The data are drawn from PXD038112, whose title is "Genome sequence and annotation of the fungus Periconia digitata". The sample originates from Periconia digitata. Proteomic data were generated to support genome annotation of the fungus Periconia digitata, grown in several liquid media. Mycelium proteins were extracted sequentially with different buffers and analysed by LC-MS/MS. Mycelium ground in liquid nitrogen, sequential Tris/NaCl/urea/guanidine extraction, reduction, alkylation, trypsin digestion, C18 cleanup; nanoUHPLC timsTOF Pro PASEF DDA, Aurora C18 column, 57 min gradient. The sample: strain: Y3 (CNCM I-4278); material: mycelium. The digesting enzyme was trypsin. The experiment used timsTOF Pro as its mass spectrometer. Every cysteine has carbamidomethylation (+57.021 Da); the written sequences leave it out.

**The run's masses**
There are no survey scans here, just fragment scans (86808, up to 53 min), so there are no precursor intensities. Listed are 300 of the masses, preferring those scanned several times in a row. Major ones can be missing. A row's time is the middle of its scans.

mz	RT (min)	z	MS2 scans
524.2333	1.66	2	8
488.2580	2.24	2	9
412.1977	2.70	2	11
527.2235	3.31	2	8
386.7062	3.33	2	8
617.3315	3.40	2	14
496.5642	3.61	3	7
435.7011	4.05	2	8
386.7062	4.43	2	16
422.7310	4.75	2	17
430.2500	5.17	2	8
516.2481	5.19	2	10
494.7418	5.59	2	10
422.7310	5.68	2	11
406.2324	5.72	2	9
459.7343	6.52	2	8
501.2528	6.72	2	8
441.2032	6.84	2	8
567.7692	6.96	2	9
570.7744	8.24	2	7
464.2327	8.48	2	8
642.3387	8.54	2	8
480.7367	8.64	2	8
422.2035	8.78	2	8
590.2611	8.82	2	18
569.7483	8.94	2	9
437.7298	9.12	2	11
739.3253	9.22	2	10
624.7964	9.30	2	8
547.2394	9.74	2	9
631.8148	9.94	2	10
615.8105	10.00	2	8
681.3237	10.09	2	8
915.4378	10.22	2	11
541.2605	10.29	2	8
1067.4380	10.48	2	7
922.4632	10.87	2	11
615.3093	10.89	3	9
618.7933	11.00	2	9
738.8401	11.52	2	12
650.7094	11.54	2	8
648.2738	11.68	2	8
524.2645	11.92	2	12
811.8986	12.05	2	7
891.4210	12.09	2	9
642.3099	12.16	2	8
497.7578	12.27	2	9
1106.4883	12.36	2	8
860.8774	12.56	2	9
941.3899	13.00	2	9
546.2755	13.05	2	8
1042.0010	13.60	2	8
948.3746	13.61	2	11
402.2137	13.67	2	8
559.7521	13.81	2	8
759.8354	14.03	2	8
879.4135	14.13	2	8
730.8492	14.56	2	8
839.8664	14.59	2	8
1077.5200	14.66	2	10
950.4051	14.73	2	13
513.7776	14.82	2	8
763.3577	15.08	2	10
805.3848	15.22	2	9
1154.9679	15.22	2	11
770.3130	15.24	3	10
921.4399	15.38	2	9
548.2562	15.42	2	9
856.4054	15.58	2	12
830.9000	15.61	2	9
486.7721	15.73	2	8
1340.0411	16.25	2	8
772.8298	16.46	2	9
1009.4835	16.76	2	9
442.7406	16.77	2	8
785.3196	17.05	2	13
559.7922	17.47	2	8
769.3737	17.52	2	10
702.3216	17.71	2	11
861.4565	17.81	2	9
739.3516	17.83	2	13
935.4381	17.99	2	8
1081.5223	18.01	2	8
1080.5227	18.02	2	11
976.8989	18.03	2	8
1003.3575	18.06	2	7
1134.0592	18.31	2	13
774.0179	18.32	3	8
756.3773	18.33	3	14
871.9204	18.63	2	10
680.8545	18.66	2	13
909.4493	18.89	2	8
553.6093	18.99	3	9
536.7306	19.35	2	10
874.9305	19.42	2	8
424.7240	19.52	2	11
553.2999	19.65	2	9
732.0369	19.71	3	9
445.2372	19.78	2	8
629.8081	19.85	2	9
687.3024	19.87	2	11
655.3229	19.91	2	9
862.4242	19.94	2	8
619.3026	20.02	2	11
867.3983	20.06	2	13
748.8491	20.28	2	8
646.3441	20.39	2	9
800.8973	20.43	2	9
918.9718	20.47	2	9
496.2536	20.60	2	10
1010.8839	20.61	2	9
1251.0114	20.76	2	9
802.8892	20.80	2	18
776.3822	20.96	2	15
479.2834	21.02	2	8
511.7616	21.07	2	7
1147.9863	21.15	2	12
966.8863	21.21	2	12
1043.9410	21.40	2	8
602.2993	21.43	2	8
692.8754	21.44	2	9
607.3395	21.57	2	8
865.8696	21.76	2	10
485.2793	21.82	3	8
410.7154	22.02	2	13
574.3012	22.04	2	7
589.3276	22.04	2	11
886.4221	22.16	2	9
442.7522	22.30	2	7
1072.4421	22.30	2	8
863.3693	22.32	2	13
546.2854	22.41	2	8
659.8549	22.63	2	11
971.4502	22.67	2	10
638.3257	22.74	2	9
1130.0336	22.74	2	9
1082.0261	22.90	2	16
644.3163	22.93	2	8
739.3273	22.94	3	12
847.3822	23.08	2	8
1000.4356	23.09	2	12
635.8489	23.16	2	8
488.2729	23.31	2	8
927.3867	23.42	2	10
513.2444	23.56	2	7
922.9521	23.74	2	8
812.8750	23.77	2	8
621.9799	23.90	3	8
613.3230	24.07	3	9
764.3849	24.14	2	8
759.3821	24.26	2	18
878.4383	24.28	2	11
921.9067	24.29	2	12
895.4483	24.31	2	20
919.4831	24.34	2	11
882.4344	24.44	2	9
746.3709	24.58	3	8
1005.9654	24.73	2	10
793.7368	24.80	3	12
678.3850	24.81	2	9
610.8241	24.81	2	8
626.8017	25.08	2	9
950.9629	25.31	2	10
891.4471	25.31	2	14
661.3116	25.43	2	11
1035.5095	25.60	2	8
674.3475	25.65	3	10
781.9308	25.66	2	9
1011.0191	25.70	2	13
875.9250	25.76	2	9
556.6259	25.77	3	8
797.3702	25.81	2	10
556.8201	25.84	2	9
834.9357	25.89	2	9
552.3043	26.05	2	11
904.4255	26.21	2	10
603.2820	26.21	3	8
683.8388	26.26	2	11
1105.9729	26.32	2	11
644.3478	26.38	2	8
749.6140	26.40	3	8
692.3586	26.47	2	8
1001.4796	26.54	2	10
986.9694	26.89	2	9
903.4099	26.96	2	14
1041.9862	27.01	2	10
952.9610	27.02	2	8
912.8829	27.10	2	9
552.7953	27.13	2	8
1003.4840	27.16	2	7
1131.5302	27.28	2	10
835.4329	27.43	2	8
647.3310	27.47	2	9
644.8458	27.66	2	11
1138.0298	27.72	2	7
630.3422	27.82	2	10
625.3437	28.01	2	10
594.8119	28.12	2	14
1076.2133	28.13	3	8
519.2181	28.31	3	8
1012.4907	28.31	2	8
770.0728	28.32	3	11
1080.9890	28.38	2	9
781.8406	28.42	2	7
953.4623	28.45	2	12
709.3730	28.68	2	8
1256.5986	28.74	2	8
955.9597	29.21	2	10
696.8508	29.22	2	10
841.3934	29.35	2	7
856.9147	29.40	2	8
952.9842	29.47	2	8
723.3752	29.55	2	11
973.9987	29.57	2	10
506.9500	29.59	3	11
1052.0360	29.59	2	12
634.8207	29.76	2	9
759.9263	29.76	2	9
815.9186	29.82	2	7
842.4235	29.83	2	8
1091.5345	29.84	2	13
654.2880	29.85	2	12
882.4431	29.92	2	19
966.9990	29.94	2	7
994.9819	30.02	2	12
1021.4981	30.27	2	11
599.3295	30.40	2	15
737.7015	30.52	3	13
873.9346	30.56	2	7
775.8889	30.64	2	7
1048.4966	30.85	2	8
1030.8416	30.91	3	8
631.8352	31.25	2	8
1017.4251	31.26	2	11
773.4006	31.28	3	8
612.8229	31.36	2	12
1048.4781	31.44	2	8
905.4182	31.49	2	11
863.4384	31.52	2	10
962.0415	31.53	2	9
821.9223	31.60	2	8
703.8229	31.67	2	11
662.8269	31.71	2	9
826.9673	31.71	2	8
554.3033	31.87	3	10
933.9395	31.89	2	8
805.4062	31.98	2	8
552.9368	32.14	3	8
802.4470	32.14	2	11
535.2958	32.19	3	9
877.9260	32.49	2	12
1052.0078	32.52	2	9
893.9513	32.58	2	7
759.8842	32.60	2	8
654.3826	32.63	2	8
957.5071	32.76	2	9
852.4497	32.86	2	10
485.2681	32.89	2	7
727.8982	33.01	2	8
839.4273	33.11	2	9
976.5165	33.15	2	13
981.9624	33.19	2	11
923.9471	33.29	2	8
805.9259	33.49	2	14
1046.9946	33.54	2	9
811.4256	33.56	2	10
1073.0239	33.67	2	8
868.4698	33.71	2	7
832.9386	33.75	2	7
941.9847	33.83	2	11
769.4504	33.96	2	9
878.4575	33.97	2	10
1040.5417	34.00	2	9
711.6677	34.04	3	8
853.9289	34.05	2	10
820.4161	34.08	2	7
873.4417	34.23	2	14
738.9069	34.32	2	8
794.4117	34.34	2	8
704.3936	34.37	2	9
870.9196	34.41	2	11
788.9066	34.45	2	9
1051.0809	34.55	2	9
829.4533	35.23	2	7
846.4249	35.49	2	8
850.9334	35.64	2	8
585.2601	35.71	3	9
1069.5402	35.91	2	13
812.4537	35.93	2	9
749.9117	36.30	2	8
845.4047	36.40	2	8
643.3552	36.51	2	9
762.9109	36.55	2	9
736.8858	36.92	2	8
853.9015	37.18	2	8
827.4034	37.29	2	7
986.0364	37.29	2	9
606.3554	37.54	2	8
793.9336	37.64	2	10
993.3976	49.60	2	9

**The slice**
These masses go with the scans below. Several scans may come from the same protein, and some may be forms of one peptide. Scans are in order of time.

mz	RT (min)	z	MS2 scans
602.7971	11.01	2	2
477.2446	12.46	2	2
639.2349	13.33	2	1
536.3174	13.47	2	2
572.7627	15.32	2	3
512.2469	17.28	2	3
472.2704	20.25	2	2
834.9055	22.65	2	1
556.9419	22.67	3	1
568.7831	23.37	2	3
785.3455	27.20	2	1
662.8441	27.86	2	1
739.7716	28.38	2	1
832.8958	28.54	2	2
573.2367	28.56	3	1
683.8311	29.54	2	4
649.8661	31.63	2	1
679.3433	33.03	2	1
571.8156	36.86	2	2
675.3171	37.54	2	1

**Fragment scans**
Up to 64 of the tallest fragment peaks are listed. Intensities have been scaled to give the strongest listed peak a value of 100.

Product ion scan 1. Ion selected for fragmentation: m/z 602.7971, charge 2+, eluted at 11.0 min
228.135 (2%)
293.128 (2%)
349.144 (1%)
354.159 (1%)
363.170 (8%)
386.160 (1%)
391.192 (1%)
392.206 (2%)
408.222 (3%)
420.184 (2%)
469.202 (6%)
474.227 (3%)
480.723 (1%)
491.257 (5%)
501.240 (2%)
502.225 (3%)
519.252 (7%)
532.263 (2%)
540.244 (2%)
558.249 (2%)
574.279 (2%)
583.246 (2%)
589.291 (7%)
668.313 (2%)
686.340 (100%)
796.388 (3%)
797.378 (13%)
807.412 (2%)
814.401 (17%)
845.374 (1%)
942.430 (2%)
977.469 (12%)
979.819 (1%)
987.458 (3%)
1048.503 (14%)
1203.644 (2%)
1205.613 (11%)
Peak identities:
228.14	b3
391.19	b4
469.20	internal PGGAAD
480.72	y10-NH3++
491.26	a5
501.24	b5-H2O
502.23	b5-NH3
519.25	b5
532.26	y6
574.28	y12++
589.29	y7
686.34	y8
796.39	y9-H2O
797.38	y9-NH3
814.40	y9
977.47	y10
987.46	b11
1048.50	y11
First choice: GVAYQPGGAADAK, 0.99

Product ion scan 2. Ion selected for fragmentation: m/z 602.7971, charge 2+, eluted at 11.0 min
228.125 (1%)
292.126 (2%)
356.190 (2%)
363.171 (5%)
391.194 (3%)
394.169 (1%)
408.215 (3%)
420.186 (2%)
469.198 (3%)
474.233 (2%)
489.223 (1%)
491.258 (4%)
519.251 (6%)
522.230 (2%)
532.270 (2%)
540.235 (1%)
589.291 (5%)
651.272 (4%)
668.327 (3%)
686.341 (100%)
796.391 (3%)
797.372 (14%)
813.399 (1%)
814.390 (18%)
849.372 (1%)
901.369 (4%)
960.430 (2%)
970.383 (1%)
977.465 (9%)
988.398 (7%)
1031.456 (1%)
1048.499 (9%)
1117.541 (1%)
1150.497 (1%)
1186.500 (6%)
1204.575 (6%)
Same precursor as scan 1 and at about the same time. Shared peaks include scan 1's b4, b5, y6, y7, y8, y9, y10 and y11.
Peak identities:
292.13	internal YQ
391.19	b4
469.20	internal PGGAAD
491.26	a5
519.25	b5
532.27	y6
589.29	y7
668.33	y8-H2O
686.34	y8
796.39	y9-H2O
797.37	y9-NH3
814.39	y9
960.43	y10-NH3
977.47	y10
1031.46	y11-NH3
1048.50	y11
First choice: GVAYQPGGAADAK, 0.99

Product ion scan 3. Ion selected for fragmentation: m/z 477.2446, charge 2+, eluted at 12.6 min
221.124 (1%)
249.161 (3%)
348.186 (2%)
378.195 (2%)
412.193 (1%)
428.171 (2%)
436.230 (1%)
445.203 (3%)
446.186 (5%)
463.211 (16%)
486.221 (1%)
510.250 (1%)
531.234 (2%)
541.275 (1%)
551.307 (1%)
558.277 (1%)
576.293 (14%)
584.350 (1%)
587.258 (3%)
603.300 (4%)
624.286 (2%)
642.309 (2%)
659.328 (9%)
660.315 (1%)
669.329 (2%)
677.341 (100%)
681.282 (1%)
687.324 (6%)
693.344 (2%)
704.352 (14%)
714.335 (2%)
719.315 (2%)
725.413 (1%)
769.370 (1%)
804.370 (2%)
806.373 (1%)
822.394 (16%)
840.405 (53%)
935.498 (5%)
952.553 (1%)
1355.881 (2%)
Peak identities:
249.16	a2
348.19	y3
378.20	b3
412.19	y7-NH3++
445.20	y4-H2O
446.19	y4-NH3
463.21	y4
558.28	y5-H2O
576.29	y5
659.33	y6-H2O
660.32	y6-NH3
677.34	y6
822.39	y7-H2O
840.41	y7
First choice: IYTIDNSK, 0.99

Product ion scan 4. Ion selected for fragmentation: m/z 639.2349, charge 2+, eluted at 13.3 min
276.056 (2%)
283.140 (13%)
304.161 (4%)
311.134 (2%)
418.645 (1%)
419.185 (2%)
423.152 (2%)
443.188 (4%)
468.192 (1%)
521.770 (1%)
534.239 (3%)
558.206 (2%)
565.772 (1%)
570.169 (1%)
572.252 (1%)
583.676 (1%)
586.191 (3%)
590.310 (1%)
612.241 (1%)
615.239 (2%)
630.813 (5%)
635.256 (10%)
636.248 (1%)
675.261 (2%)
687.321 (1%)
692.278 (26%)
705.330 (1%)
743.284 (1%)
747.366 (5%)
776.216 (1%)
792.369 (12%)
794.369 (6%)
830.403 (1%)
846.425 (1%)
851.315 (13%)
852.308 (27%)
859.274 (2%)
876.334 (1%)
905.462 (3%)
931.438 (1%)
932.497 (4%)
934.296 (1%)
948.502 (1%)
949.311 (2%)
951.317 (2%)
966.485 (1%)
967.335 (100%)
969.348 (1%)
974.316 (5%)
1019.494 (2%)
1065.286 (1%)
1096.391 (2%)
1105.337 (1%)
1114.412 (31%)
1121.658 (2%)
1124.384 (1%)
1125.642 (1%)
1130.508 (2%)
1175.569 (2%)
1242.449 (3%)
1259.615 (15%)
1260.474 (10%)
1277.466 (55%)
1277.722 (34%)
Peak identities:
283.14	a2
304.16	y2
311.13	b2
419.19	y3
586.19	b4
635.26	y5
675.26	y6-NH3
692.28	y6
852.31	y7
859.27	b7
949.31	y8-H2O
967.34	y8
974.32	b8
1096.39	y9-H2O
1114.41	y9
1277.47	p
First choice: YFDCGTDDER, 0.99

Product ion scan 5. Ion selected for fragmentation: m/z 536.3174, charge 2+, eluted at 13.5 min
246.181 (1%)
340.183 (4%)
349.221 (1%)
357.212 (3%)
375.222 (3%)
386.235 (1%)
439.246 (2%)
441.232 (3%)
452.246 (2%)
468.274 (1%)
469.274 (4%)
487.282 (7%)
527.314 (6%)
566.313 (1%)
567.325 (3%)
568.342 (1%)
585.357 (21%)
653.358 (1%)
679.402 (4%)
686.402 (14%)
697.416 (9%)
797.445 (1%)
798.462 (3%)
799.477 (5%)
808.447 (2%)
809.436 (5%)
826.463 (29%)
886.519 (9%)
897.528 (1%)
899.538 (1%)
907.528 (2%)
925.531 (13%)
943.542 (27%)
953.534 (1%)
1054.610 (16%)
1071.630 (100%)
Peak identities:
246.18	y2
340.18	internal PIE
349.22	b7++
357.21	y3-H2O
375.22	y3
386.24	b4
441.23	internal TPIE
469.27	b5-H2O
487.28	b5
527.31	p-H2O++
568.34	y5-NH3
585.36	y5
679.40	b7-H2O
686.40	y6
697.42	b7
798.46	a8
799.48	y7
808.45	b8-H2O
809.44	b8-NH3
826.46	b8
886.52	y8
907.53	b9-H2O
925.53	b9
943.54	y9
1071.63	p
First choice: KGSLTPIEVK, 0.99

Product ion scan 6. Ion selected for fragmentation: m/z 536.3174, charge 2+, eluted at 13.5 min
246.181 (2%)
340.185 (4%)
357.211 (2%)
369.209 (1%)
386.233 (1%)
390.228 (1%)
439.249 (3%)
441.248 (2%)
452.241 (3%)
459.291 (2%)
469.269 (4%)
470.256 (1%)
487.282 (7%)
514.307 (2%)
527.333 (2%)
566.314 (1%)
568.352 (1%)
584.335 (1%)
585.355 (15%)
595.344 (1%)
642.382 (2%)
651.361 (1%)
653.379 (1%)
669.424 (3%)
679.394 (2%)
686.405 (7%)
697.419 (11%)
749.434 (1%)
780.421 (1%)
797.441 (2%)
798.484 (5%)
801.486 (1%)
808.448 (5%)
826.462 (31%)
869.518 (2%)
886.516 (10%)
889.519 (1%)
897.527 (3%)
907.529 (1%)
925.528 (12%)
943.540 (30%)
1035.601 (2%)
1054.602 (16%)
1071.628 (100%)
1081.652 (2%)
The same precursor as scan 5 and at about the same time. The peaks in common include scan 5's b7, b8, b9, y2, y5, y6, y8 and y9.
Peak identities:
246.18	y2
340.19	internal PIE
357.21	y3-H2O
369.21	b4-NH3
386.23	b4
439.25	internal PIEV
459.29	a5
469.27	b5-H2O
470.26	b5-NH3
487.28	b5
584.34	b6
585.36	y5
669.42	a7
686.41	y6
697.42	b7
808.45	b8-H2O
826.46	b8
886.52	y8
897.53	a9
925.53	b9
943.54	y9
1071.63	p
First choice: KGSLTPIEVK, 0.99

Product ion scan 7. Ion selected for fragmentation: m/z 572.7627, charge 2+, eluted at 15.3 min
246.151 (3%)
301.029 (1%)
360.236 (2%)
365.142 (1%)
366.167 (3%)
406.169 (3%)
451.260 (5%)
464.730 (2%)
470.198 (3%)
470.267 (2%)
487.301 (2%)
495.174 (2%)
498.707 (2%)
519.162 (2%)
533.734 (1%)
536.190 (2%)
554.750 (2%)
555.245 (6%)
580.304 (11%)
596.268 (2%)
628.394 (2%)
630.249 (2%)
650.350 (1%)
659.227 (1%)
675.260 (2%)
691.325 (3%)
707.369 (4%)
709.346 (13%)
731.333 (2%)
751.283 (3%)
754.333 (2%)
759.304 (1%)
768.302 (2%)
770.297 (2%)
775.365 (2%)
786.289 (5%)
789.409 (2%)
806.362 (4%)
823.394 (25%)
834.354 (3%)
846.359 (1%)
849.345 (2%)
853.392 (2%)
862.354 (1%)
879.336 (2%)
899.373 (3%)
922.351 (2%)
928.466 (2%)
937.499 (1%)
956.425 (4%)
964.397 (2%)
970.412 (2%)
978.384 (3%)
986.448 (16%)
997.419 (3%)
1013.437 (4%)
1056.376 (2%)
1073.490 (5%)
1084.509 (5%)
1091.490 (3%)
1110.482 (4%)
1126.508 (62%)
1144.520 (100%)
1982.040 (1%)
Peak identities:
365.14	internal SYN
451.26	y3
580.30	y4
691.33	y5-H2O
709.35	y5
806.36	y6-NH3
823.39	y6
970.41	b8
986.45	y7
1073.49	y8
1144.52	p
First choice: ASYNEEYLR, 0.99

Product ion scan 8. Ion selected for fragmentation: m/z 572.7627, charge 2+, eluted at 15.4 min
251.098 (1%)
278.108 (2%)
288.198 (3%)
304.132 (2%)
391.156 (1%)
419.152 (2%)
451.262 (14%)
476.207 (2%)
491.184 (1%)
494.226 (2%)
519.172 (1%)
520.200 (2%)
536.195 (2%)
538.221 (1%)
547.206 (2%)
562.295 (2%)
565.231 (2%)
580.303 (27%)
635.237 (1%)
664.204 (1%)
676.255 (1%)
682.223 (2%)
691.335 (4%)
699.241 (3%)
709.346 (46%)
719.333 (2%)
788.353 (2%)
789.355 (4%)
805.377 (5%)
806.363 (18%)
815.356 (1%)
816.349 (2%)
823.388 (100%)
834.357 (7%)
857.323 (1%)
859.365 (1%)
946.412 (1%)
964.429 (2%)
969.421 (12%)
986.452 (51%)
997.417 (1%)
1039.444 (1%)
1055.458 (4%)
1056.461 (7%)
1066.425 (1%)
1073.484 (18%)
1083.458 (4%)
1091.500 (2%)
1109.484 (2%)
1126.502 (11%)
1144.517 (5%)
The same precursor as scan 7 and at about the same time. The peaks in common include that scan's y3, y4, y5, y6, y7 and y8.
Peak identities:
288.20	y2
419.15	b4-NH3
451.26	y3
536.20	internal YNEE
547.21	b5-H2O
562.30	y4-H2O
580.30	y4
676.26	b6-H2O
691.34	y5-H2O
709.35	y5
805.38	y6-H2O
806.36	y6-NH3
823.39	y6
857.32	b7
969.42	y7-NH3
986.45	y7
1055.46	y8-H2O
1056.46	y8-NH3
1073.48	y8
1144.52	p
First choice: ASYNEEYLR, 0.99

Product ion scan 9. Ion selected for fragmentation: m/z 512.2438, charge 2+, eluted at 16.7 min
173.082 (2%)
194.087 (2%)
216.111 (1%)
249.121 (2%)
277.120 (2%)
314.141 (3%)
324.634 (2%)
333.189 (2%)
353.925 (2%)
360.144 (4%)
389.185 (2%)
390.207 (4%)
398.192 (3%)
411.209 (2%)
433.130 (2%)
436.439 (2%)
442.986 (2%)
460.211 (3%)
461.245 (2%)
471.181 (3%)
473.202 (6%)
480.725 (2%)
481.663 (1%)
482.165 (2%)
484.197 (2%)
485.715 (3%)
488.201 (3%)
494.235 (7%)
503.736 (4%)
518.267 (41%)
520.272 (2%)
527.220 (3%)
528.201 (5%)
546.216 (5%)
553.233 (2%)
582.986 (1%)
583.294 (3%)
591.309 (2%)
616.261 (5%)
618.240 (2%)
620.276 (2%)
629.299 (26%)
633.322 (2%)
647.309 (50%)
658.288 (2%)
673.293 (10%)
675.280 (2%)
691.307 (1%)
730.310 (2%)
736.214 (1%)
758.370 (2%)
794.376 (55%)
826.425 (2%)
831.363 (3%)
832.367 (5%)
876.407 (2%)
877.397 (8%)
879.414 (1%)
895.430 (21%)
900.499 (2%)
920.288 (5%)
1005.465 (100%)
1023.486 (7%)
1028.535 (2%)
Peak identities:
249.12	internal TF
333.19	y2
389.19	y7-NH3++
390.21	y3
461.25	y4
488.20	b4-H2O
503.74	p-NH3++
518.27	y5
546.22	b5-NH3
616.26	b6-H2O
629.30	y6-H2O
647.31	y6
673.29	b7-H2O
691.31	b7
794.38	y7
877.40	y8-H2O
895.43	y8
1023.49	p
First choice: QTFEGAGWK, 0.99

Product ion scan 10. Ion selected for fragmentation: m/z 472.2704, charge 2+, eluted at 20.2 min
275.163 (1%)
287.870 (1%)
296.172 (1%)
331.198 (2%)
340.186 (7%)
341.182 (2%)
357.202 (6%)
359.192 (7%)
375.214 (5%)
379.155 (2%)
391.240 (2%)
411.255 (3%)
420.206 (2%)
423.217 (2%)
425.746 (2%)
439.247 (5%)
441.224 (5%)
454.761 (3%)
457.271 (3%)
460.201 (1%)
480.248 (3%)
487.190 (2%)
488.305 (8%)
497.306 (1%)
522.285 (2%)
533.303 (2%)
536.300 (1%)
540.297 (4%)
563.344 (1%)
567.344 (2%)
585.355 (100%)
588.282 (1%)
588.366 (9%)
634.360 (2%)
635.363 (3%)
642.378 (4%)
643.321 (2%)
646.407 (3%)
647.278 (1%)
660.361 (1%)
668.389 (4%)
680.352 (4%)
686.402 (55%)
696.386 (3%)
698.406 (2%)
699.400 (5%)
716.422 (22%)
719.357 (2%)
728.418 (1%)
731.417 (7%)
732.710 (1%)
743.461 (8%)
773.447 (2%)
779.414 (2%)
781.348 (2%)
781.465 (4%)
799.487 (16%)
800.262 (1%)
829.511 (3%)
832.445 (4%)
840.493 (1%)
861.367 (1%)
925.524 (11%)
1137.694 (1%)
Against scan 5, the neutral mass is about 128.09 Da lighter. Recurring here: scan 5's y5, y6 and y7. Moved by the same mass: that scan's b5 to 359.19 (b4 here).
Peak identities:
331.20	a4
340.19	internal PIE
341.18	b4-H2O
359.19	b4
391.24	y7-H2O++
488.31	y4
567.34	y5-H2O
585.36	y5
668.39	y6-H2O
680.35	b7-H2O
686.40	y6
779.41	b8-H2O
781.47	y7-H2O
799.49	y7
First choice: GSLTPIEVK, 0.90

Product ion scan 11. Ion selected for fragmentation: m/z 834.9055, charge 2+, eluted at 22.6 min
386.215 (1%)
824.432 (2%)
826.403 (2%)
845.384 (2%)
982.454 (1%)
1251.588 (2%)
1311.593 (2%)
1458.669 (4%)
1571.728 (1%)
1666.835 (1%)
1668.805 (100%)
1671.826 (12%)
Peak identities:
386.22	y3
824.43	b7
826.40	p-NH3++
845.38	y7
982.45	y8
1311.59	y11
1458.67	y12
1668.81	p
First choice: PIFLSEHGCIEPNR, 0.90

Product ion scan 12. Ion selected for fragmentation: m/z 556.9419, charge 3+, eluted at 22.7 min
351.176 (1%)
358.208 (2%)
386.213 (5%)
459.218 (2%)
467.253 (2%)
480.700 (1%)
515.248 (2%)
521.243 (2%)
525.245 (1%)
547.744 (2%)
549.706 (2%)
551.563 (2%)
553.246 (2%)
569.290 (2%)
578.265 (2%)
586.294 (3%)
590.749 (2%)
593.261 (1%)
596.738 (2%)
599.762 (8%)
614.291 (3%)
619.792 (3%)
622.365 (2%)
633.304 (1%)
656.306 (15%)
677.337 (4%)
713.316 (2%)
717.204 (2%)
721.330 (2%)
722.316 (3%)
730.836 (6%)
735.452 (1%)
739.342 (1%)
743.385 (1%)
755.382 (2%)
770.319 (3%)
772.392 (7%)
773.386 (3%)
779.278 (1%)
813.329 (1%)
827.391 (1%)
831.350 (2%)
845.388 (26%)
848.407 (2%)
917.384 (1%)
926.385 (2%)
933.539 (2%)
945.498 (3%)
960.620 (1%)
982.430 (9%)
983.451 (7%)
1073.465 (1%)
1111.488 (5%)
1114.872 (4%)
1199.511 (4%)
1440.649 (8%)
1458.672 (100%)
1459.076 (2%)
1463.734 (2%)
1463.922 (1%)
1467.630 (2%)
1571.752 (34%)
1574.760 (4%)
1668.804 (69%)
Same neutral mass as scan 11, in a different charge state and at about the same time. Recurring here: that scan's y3, y7 and y12.
Peak identities:
358.21	b3
386.21	y3
515.25	y4
521.24	b9++
599.76	y10++
633.30	b11-H2O++
656.31	y11++
721.33	y12-NH3++
739.34	b13-NH3++
845.39	y7
1111.49	y9
1440.65	y12-H2O
1458.67	y12
1571.75	y13
1668.80	p
First choice: PIFLSEHGCIEPNR, 0.99

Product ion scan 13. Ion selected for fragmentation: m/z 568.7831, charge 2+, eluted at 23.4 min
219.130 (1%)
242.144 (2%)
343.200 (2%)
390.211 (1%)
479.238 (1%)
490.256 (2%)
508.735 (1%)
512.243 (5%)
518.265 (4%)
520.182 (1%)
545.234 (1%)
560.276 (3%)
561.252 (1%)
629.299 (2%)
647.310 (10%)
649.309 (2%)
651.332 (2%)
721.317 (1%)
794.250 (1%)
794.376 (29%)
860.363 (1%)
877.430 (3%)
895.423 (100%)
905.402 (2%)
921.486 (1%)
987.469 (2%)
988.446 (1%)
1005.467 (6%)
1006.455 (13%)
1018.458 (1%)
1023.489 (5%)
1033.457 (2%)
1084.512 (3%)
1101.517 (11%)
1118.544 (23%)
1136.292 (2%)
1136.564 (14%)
Against scan 9, this peptide measures about 113.08 Da heavier. The peaks in common include scan 9's y3, y5, y6, y7 and y8.
Peak identities:
242.14	b2
343.20	b3
390.21	y3
490.26	b4
512.24	y9++
518.27	y5
560.28	p-NH3++
629.30	y6-H2O
647.31	y6
794.38	y7
895.42	y8
1005.47	y9-H2O
1006.46	y9-NH3
1023.49	y9
1136.56	p
First choice: LQTFEGAGWK, 0.99

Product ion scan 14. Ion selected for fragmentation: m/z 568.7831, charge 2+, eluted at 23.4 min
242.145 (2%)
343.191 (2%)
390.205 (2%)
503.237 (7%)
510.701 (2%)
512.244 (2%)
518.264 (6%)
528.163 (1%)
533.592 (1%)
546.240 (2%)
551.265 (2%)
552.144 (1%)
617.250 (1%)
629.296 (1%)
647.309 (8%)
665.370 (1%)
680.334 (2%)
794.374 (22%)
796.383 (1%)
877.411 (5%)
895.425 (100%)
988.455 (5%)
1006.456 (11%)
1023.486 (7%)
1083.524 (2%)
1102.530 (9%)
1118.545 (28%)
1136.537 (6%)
The same precursor as scan 13 and at about the same time. The peaks in common include scan 13's b3, y3, y5, y6, y7, y8, y9 and y9++.
Peak identities:
242.15	b2
343.19	b3
390.21	y3
503.24	y9-H2O++
512.24	y9++
518.26	y5
629.30	y6-H2O
647.31	y6
794.37	y7
877.41	y8-H2O
895.43	y8
1006.46	y9-NH3
1023.49	y9
First choice: LQTFEGAGWK, 0.99

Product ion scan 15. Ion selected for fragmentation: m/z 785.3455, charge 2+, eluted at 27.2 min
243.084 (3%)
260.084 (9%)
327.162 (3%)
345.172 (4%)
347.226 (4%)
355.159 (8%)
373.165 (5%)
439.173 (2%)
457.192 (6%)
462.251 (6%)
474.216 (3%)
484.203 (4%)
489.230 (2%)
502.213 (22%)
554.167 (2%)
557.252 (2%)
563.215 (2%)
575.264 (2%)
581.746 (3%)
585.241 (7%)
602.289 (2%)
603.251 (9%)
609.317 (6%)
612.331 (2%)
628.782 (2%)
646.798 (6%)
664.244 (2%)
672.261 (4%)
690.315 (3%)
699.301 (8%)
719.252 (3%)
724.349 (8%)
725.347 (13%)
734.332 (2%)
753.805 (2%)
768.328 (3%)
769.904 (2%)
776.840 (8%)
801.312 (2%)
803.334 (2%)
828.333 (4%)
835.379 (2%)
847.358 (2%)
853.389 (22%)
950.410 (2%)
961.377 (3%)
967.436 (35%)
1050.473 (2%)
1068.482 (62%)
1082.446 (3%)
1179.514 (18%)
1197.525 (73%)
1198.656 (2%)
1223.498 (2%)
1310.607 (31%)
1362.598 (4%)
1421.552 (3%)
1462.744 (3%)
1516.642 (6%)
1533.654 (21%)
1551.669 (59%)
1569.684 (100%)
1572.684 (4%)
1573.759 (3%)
Peak identities:
260.08	b3
347.23	y3
355.16	b4-H2O
373.17	b4
462.25	y4
474.22	a5
484.20	b5-H2O
502.21	b5
575.26	a6
585.24	b6-H2O
603.25	b6
609.32	y5
646.80	y11-H2O++
690.32	y12-H2O++
699.30	b7-H2O
724.35	y6
776.84	p-NH3++
828.33	b8-H2O
835.38	y7-H2O
853.39	y7
950.41	y8-NH3
961.38	b9
967.44	y8
1050.47	y9-H2O
1068.48	y9
1179.51	y10-H2O
1197.53	y10
1310.61	y11
1569.68	p
First choice: DGSIETNEDFDSLK, 0.99

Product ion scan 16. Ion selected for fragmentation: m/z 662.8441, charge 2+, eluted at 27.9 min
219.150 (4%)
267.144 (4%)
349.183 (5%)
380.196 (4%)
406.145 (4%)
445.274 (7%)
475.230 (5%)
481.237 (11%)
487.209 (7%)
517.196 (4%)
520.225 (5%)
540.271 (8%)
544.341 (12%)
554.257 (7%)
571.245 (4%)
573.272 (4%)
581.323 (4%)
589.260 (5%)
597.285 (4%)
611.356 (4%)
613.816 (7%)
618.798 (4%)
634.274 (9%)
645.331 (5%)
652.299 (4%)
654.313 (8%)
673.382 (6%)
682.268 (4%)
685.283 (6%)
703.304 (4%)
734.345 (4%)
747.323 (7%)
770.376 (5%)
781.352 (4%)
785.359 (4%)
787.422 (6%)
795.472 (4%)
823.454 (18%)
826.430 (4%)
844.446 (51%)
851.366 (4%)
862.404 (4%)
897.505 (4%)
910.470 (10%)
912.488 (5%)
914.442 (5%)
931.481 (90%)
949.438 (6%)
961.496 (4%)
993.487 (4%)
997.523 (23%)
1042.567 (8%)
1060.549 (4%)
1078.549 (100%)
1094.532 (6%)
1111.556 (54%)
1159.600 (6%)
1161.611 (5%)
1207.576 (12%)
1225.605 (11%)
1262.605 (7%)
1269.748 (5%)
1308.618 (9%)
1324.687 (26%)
Peak identities:
219.15	a2
445.27	y4
481.24	b4
544.34	y5
652.30	b6
673.38	y6
781.35	b7
787.42	y7
826.43	y8-H2O
844.45	y8
862.40	b8-H2O
914.44	y9-NH3
931.48	y9
993.49	b9
1060.55	y10-H2O
1078.55	y10
1225.61	y11
1324.69	p
First choice: VFFSGNEVINAK, 0.99

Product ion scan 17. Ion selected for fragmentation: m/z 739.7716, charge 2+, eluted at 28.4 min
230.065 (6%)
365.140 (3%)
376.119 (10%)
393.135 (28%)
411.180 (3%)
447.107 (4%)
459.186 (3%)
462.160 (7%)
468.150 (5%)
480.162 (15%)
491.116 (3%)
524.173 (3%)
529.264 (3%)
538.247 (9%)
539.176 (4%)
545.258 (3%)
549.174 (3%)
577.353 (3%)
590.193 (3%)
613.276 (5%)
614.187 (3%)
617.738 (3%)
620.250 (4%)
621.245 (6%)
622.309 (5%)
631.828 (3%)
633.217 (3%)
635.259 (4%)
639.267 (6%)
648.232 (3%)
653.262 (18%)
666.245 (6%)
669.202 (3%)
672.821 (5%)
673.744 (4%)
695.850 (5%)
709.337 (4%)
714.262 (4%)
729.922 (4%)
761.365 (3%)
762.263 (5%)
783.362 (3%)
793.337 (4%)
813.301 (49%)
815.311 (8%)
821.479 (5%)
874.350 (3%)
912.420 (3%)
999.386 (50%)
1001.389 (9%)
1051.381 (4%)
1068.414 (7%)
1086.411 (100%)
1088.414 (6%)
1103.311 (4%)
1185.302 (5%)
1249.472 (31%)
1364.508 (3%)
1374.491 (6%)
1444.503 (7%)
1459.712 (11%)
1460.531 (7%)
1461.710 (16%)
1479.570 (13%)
Peak identities:
365.14	a3
393.14	b3
462.16	b4-H2O
538.25	y4
549.17	internal SWCD
635.26	y5-H2O
648.23	b5-H2O
666.25	b5
673.74	y10-H2O++
813.30	y6
999.39	y7
1086.41	y8
1249.47	y9
1364.51	y10
First choice: NDYSWCDFEDK, 0.99

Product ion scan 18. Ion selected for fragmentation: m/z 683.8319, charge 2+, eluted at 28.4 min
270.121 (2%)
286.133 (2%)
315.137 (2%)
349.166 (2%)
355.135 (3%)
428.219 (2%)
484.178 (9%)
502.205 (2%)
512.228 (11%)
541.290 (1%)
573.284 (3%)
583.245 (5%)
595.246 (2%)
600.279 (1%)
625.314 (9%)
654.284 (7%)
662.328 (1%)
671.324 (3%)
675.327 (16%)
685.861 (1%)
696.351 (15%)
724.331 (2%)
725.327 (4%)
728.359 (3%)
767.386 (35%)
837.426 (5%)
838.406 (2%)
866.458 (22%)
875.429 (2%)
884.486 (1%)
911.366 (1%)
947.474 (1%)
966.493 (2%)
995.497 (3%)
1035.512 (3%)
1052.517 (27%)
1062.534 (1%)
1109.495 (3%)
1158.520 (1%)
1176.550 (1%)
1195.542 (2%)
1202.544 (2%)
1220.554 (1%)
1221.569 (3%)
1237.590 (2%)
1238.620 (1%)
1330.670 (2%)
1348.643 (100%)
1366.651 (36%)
Peak identities:
315.14	b2
349.17	y3
355.14	b3-NH3
484.18	b4-NH3
512.23	y4
583.25	b5-NH3
600.28	b5
625.31	y5
654.28	b6-NH3
671.32	b6
675.33	p-NH3++
696.35	y6
724.33	b7-H2O
725.33	b7-NH3
767.39	y7
837.43	b8-H2O
838.41	b8-NH3
866.46	y8
995.50	y9
1035.51	y10-NH3
1052.52	y10
1202.54	b11-H2O
1220.55	b11
1221.57	y11-NH3
1238.62	y11
1366.65	p
First choice: QWGEVAAIYSDK, 0.99

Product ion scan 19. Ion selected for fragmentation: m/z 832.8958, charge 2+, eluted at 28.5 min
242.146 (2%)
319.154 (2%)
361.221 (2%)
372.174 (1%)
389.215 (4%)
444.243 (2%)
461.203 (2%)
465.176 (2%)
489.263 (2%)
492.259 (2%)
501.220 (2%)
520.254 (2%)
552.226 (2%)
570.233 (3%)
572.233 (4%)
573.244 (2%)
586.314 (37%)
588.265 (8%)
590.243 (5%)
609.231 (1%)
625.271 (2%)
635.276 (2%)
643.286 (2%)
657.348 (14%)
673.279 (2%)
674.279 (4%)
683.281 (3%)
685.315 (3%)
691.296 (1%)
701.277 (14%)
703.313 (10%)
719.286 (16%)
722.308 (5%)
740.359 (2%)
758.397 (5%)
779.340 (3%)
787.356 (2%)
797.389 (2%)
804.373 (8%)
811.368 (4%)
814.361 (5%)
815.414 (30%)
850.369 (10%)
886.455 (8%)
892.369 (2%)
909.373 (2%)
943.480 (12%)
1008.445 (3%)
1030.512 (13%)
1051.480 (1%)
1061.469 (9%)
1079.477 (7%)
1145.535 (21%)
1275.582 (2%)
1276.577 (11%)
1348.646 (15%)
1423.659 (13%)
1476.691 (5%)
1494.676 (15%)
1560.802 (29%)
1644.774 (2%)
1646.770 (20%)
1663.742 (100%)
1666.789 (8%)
Peak identities:
242.15	b3
319.15	y3
361.22	a4
389.22	b4
465.18	internal AFMD
489.26	y5
492.26	a5
520.25	b5
586.31	y6
635.28	b6
657.35	y7
703.31	y15-H2O++
722.31	b7
758.40	y8
779.34	b8
797.39	y17++
815.41	y9
850.37	b9
886.46	y10
943.48	y11
1008.45	b11
1030.51	y12
1051.48	a12
1061.47	b12-H2O
1079.48	b12
1145.54	y13
1276.58	y14
1423.66	y15
1476.69	y16-H2O
1494.68	y16
First choice: AVAFMDSGAGTAPGLDGK, 0.99

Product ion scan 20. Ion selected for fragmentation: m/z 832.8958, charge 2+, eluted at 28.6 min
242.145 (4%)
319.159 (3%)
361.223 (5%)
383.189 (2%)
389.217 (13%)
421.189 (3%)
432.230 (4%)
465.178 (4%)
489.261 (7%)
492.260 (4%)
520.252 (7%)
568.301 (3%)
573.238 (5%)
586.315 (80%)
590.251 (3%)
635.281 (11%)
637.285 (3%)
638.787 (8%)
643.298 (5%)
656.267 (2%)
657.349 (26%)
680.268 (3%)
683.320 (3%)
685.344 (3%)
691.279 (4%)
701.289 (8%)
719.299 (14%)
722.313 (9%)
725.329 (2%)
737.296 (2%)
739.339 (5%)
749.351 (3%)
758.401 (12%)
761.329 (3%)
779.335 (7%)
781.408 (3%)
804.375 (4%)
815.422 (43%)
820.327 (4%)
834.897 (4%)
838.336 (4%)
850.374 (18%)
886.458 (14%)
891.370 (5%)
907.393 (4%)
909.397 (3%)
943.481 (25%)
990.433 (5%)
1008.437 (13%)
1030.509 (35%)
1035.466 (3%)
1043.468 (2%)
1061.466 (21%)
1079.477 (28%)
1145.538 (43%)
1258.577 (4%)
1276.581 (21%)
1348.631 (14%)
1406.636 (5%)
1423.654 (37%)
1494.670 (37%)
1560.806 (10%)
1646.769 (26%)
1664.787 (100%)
The same precursor as scan 19 and at about the same time. Recurring here: that scan's y9, y10, y11, y12, y13, y14, y15 and y16.
Peak identities:
242.15	b3
319.16	y3
361.22	a4
383.19	internal PGLD
389.22	b4
465.18	internal AFMD
489.26	y5
492.26	a5
520.25	b5
568.30	y6-H2O
586.32	y6
635.28	b6
638.79	y14++
657.35	y7
722.31	b7
739.34	y16-NH3++
758.40	y8
761.33	b8-H2O
779.34	b8
815.42	y9
850.37	b9
886.46	y10
907.39	b10
943.48	y11
990.43	b11-H2O
1008.44	b11
1030.51	y12
1061.47	b12-H2O
1079.48	b12
1145.54	y13
1258.58	y14-H2O
1276.58	y14
1406.64	y15-NH3
1423.65	y15
1494.67	y16
1664.79	p
First choice: AVAFMDSGAGTAPGLDGK, 0.99

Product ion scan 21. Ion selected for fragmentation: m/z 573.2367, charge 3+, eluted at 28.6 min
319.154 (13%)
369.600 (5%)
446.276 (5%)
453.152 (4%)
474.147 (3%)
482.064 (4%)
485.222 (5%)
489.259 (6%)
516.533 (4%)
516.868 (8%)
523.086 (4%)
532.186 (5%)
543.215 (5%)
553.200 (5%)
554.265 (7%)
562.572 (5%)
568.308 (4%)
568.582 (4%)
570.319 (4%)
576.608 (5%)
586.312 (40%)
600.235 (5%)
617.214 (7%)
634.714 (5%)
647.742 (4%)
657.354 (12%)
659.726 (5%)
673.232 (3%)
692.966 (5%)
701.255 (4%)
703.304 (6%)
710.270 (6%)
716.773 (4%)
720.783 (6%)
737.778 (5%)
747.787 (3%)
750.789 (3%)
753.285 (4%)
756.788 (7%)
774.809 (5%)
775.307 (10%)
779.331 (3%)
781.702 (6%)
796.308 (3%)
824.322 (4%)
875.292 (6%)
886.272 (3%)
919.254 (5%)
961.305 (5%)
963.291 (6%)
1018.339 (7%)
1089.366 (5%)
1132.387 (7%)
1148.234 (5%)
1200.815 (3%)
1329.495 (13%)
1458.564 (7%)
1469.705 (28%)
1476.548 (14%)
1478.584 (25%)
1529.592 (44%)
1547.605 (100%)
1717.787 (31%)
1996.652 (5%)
Peak identities:
319.15	y3
489.26	y5
516.53	y16+++
516.87	y16+++ iso1
568.31	y6-H2O
586.31	y6
657.35	y7
1132.39	b12
1329.50	y14
1458.56	y15-H2O
1476.55	y15
1529.59	y16-H2O
1547.61	y16
First choice: AVAFMDSGAGTAPGLDGK + an iron(III) ion in place of three protons (+52.911 Da) (site open), 0.40; anything else, 0.60

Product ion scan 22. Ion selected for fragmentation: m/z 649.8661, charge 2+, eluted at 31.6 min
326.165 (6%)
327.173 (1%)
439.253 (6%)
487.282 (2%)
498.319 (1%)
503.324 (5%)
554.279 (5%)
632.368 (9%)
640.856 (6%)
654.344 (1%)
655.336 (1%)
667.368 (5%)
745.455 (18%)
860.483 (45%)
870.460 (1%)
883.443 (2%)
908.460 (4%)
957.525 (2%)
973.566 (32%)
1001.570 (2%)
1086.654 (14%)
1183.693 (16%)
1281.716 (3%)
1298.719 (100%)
Peak identities:
326.17	b3
439.25	b4
487.28	y8++
503.32	y4
554.28	b5
632.37	y5
640.86	p-H2O++
667.37	b6
745.46	y6
860.48	y7
883.44	b8
973.57	y8
1086.65	y9
1183.69	y10
1298.72	p
First choice: DPLLDLESLKR, 0.99

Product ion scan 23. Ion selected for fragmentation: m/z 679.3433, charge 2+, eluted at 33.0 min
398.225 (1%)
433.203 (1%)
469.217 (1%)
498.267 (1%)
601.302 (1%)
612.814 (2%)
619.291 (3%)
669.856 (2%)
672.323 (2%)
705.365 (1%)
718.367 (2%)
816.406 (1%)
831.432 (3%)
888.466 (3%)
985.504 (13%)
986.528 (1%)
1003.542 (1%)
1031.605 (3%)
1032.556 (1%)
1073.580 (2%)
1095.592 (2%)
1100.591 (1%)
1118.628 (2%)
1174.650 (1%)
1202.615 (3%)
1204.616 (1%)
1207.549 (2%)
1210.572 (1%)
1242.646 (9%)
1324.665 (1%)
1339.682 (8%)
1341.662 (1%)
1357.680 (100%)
Peak identities:
986.53	b8
1073.58	b9
1095.59	y9
1202.62	b10
1242.65	y10
1357.68	p
First choice: DFPRPIFLSEH, 0.80; anything else, 0.20

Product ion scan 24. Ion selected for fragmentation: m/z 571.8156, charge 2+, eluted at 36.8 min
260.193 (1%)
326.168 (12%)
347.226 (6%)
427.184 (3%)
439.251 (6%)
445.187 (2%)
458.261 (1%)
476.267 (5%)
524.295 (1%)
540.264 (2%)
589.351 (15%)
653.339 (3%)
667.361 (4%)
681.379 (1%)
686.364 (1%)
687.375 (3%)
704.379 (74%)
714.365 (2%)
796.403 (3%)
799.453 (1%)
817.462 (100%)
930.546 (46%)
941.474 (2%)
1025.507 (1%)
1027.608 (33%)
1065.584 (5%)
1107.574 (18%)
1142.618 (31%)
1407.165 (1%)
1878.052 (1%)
Against scan 22, the neutral mass is about 156.10 Da lighter. Recurring here: scan 22's b3, b4 and b6. Shifted by that mass: that scan's y4 to 347.23 (y3 here), y5 to 476.27 (y4 here), y6 to 589.35 (y5 here), y7 to 704.38 (y6 here), y8 to 817.46 (y7 here).
Peak identities:
260.19	y2
326.17	b3
347.23	y3
439.25	b4
445.19	internal DLES
458.26	y4-H2O
476.27	y4
589.35	y5
667.36	b6
681.38	internal PLLDLE
686.36	y6-H2O
704.38	y6
796.40	b7
799.45	y7-H2O
817.46	y7
930.55	y8
1142.62	p
First choice: DPLLDLESLK, 0.99

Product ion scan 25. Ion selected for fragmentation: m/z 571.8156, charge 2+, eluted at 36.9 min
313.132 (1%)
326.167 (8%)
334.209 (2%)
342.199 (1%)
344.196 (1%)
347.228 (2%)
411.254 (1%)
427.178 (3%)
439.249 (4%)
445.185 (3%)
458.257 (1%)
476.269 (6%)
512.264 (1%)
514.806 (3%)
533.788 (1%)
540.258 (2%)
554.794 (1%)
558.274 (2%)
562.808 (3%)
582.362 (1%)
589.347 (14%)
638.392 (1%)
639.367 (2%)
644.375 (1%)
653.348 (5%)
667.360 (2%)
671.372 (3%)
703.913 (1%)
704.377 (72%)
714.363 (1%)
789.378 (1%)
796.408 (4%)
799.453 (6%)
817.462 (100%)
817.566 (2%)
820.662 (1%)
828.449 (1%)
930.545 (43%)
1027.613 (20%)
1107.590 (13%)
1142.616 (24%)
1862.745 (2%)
Same precursor as scan 24 and at about the same time. Recurring here: scan 24's b6, b7, y3, y4, y5, y6, y7 and y8.
Peak identities:
326.17	b3
342.20	internal LLD
347.23	y3
439.25	b4
458.26	y4-H2O
476.27	y4
562.81	p-H2O++
589.35	y5
639.37	a6
667.36	b6
704.38	y6
796.41	b7
799.45	y7-H2O
817.46	y7
930.55	y8
1027.61	y9
1142.62	p
First choice: DPLLDLESLK, 0.99

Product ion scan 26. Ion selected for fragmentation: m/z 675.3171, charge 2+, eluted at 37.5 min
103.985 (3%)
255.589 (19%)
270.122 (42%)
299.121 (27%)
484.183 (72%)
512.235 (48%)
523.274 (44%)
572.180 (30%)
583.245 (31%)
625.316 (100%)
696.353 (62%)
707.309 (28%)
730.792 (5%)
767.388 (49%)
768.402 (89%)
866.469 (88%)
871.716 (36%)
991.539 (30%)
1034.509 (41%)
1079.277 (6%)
Relative to scan 18, this peptide measures about 17.03 Da lighter. The peaks in common include that scan's y4, y5, y6, y7 and y8. Shifted by that mass: that scan's b5 to 583.25.
Peak identities:
270.12	a2
484.18	b4
512.24	y4
583.25	b5
625.32	y5
696.35	y6
707.31	b7-H2O
767.39	y7
866.47	y8
1034.51	y10-H2O
First choice: [Gln->pyro-Glu]-QWGEVAAIYSDK, 0.90

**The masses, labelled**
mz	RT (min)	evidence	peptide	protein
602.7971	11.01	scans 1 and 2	GVAYQPGGAADAK	1,3-beta-glucanosyltransferase (A0A9W4U6I7)
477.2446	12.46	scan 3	IYTIDNSK	1,3-beta-glucanosyltransferase (A0A9W4U6I7)
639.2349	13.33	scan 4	YFDCGTDDER	1,3-beta-glucanosyltransferase (A0A9W4U6I7)
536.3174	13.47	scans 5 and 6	KGSLTPIEVK	1,3-beta-glucanosyltransferase (A0A9W4U6I7)
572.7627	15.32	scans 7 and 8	ASYNEEYLR	1,3-beta-glucanosyltransferase (A0A9W4U6I7)
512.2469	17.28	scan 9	QTFEGAGWK	1,3-beta-glucanosyltransferase (A0A9W4U6I7)
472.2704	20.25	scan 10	GSLTPIEVK	1,3-beta-glucanosyltransferase (A0A9W4U6I7)
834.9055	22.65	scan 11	PIFLSEHGCIEPNR	1,3-beta-glucanosyltransferase (A0A9W4U6I7)
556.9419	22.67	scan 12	PIFLSEHGCIEPNR	1,3-beta-glucanosyltransferase (A0A9W4U6I7)
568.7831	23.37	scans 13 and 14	LQTFEGAGWK	1,3-beta-glucanosyltransferase (A0A9W4U6I7)
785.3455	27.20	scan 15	DGSIETNEDFDSLK	1,3-beta-glucanosyltransferase (A0A9W4U6I7)
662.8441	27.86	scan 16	VFFSGNEVINAK	1,3-beta-glucanosyltransferase (A0A9W4U6I7)
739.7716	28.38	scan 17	NDYSWCDFEDK	1,3-beta-glucanosyltransferase (A0A9W4U6I7)
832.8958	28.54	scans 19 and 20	AVAFMDSGAGTAPGLDGK	1,3-beta-glucanosyltransferase (A0A9W4U6I7)
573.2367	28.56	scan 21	AVAFMDSGAGTAPGLDGK and an iron(III) ion in place of three protons (+52.911 Da), position not fixed by the fragments (only a guess)	1,3-beta-glucanosyltransferase (A0A9W4U6I7), if the peptide is right
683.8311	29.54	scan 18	QWGEVAAIYSDK	1,3-beta-glucanosyltransferase (A0A9W4U6I7)
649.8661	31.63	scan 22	DPLLDLESLKR	1,3-beta-glucanosyltransferase (A0A9W4U6I7)
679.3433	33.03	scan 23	DFPRPIFLSEH (uncertain)	1,3-beta-glucanosyltransferase (A0A9W4U6I7), if the peptide is right
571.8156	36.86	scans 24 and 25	DPLLDLESLK	1,3-beta-glucanosyltransferase (A0A9W4U6I7)
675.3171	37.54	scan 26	[Gln->pyro-Glu]-QWGEVAAIYSDK	1,3-beta-glucanosyltransferase (A0A9W4U6I7)

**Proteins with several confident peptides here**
- Scans 1, 2, 3, 4, 5, 6, 7, 8, 9, 10, 11, 12, 13, 14, 15, 16, 17, 18, 19, 20, 22, 24, 25 and 26: 16 peptides of 1,3-beta-glucanosyltransferase (PDIGIT_LOCUS2756, A0A9W4U6I7). These scans cover residues 17-26, 41-64, 79-86, 123-131, 148-159, 206-215, 222-242, 254-279, 306-319 and 364-381 of its 447 residues. Scans 21 and 23 may belong here too.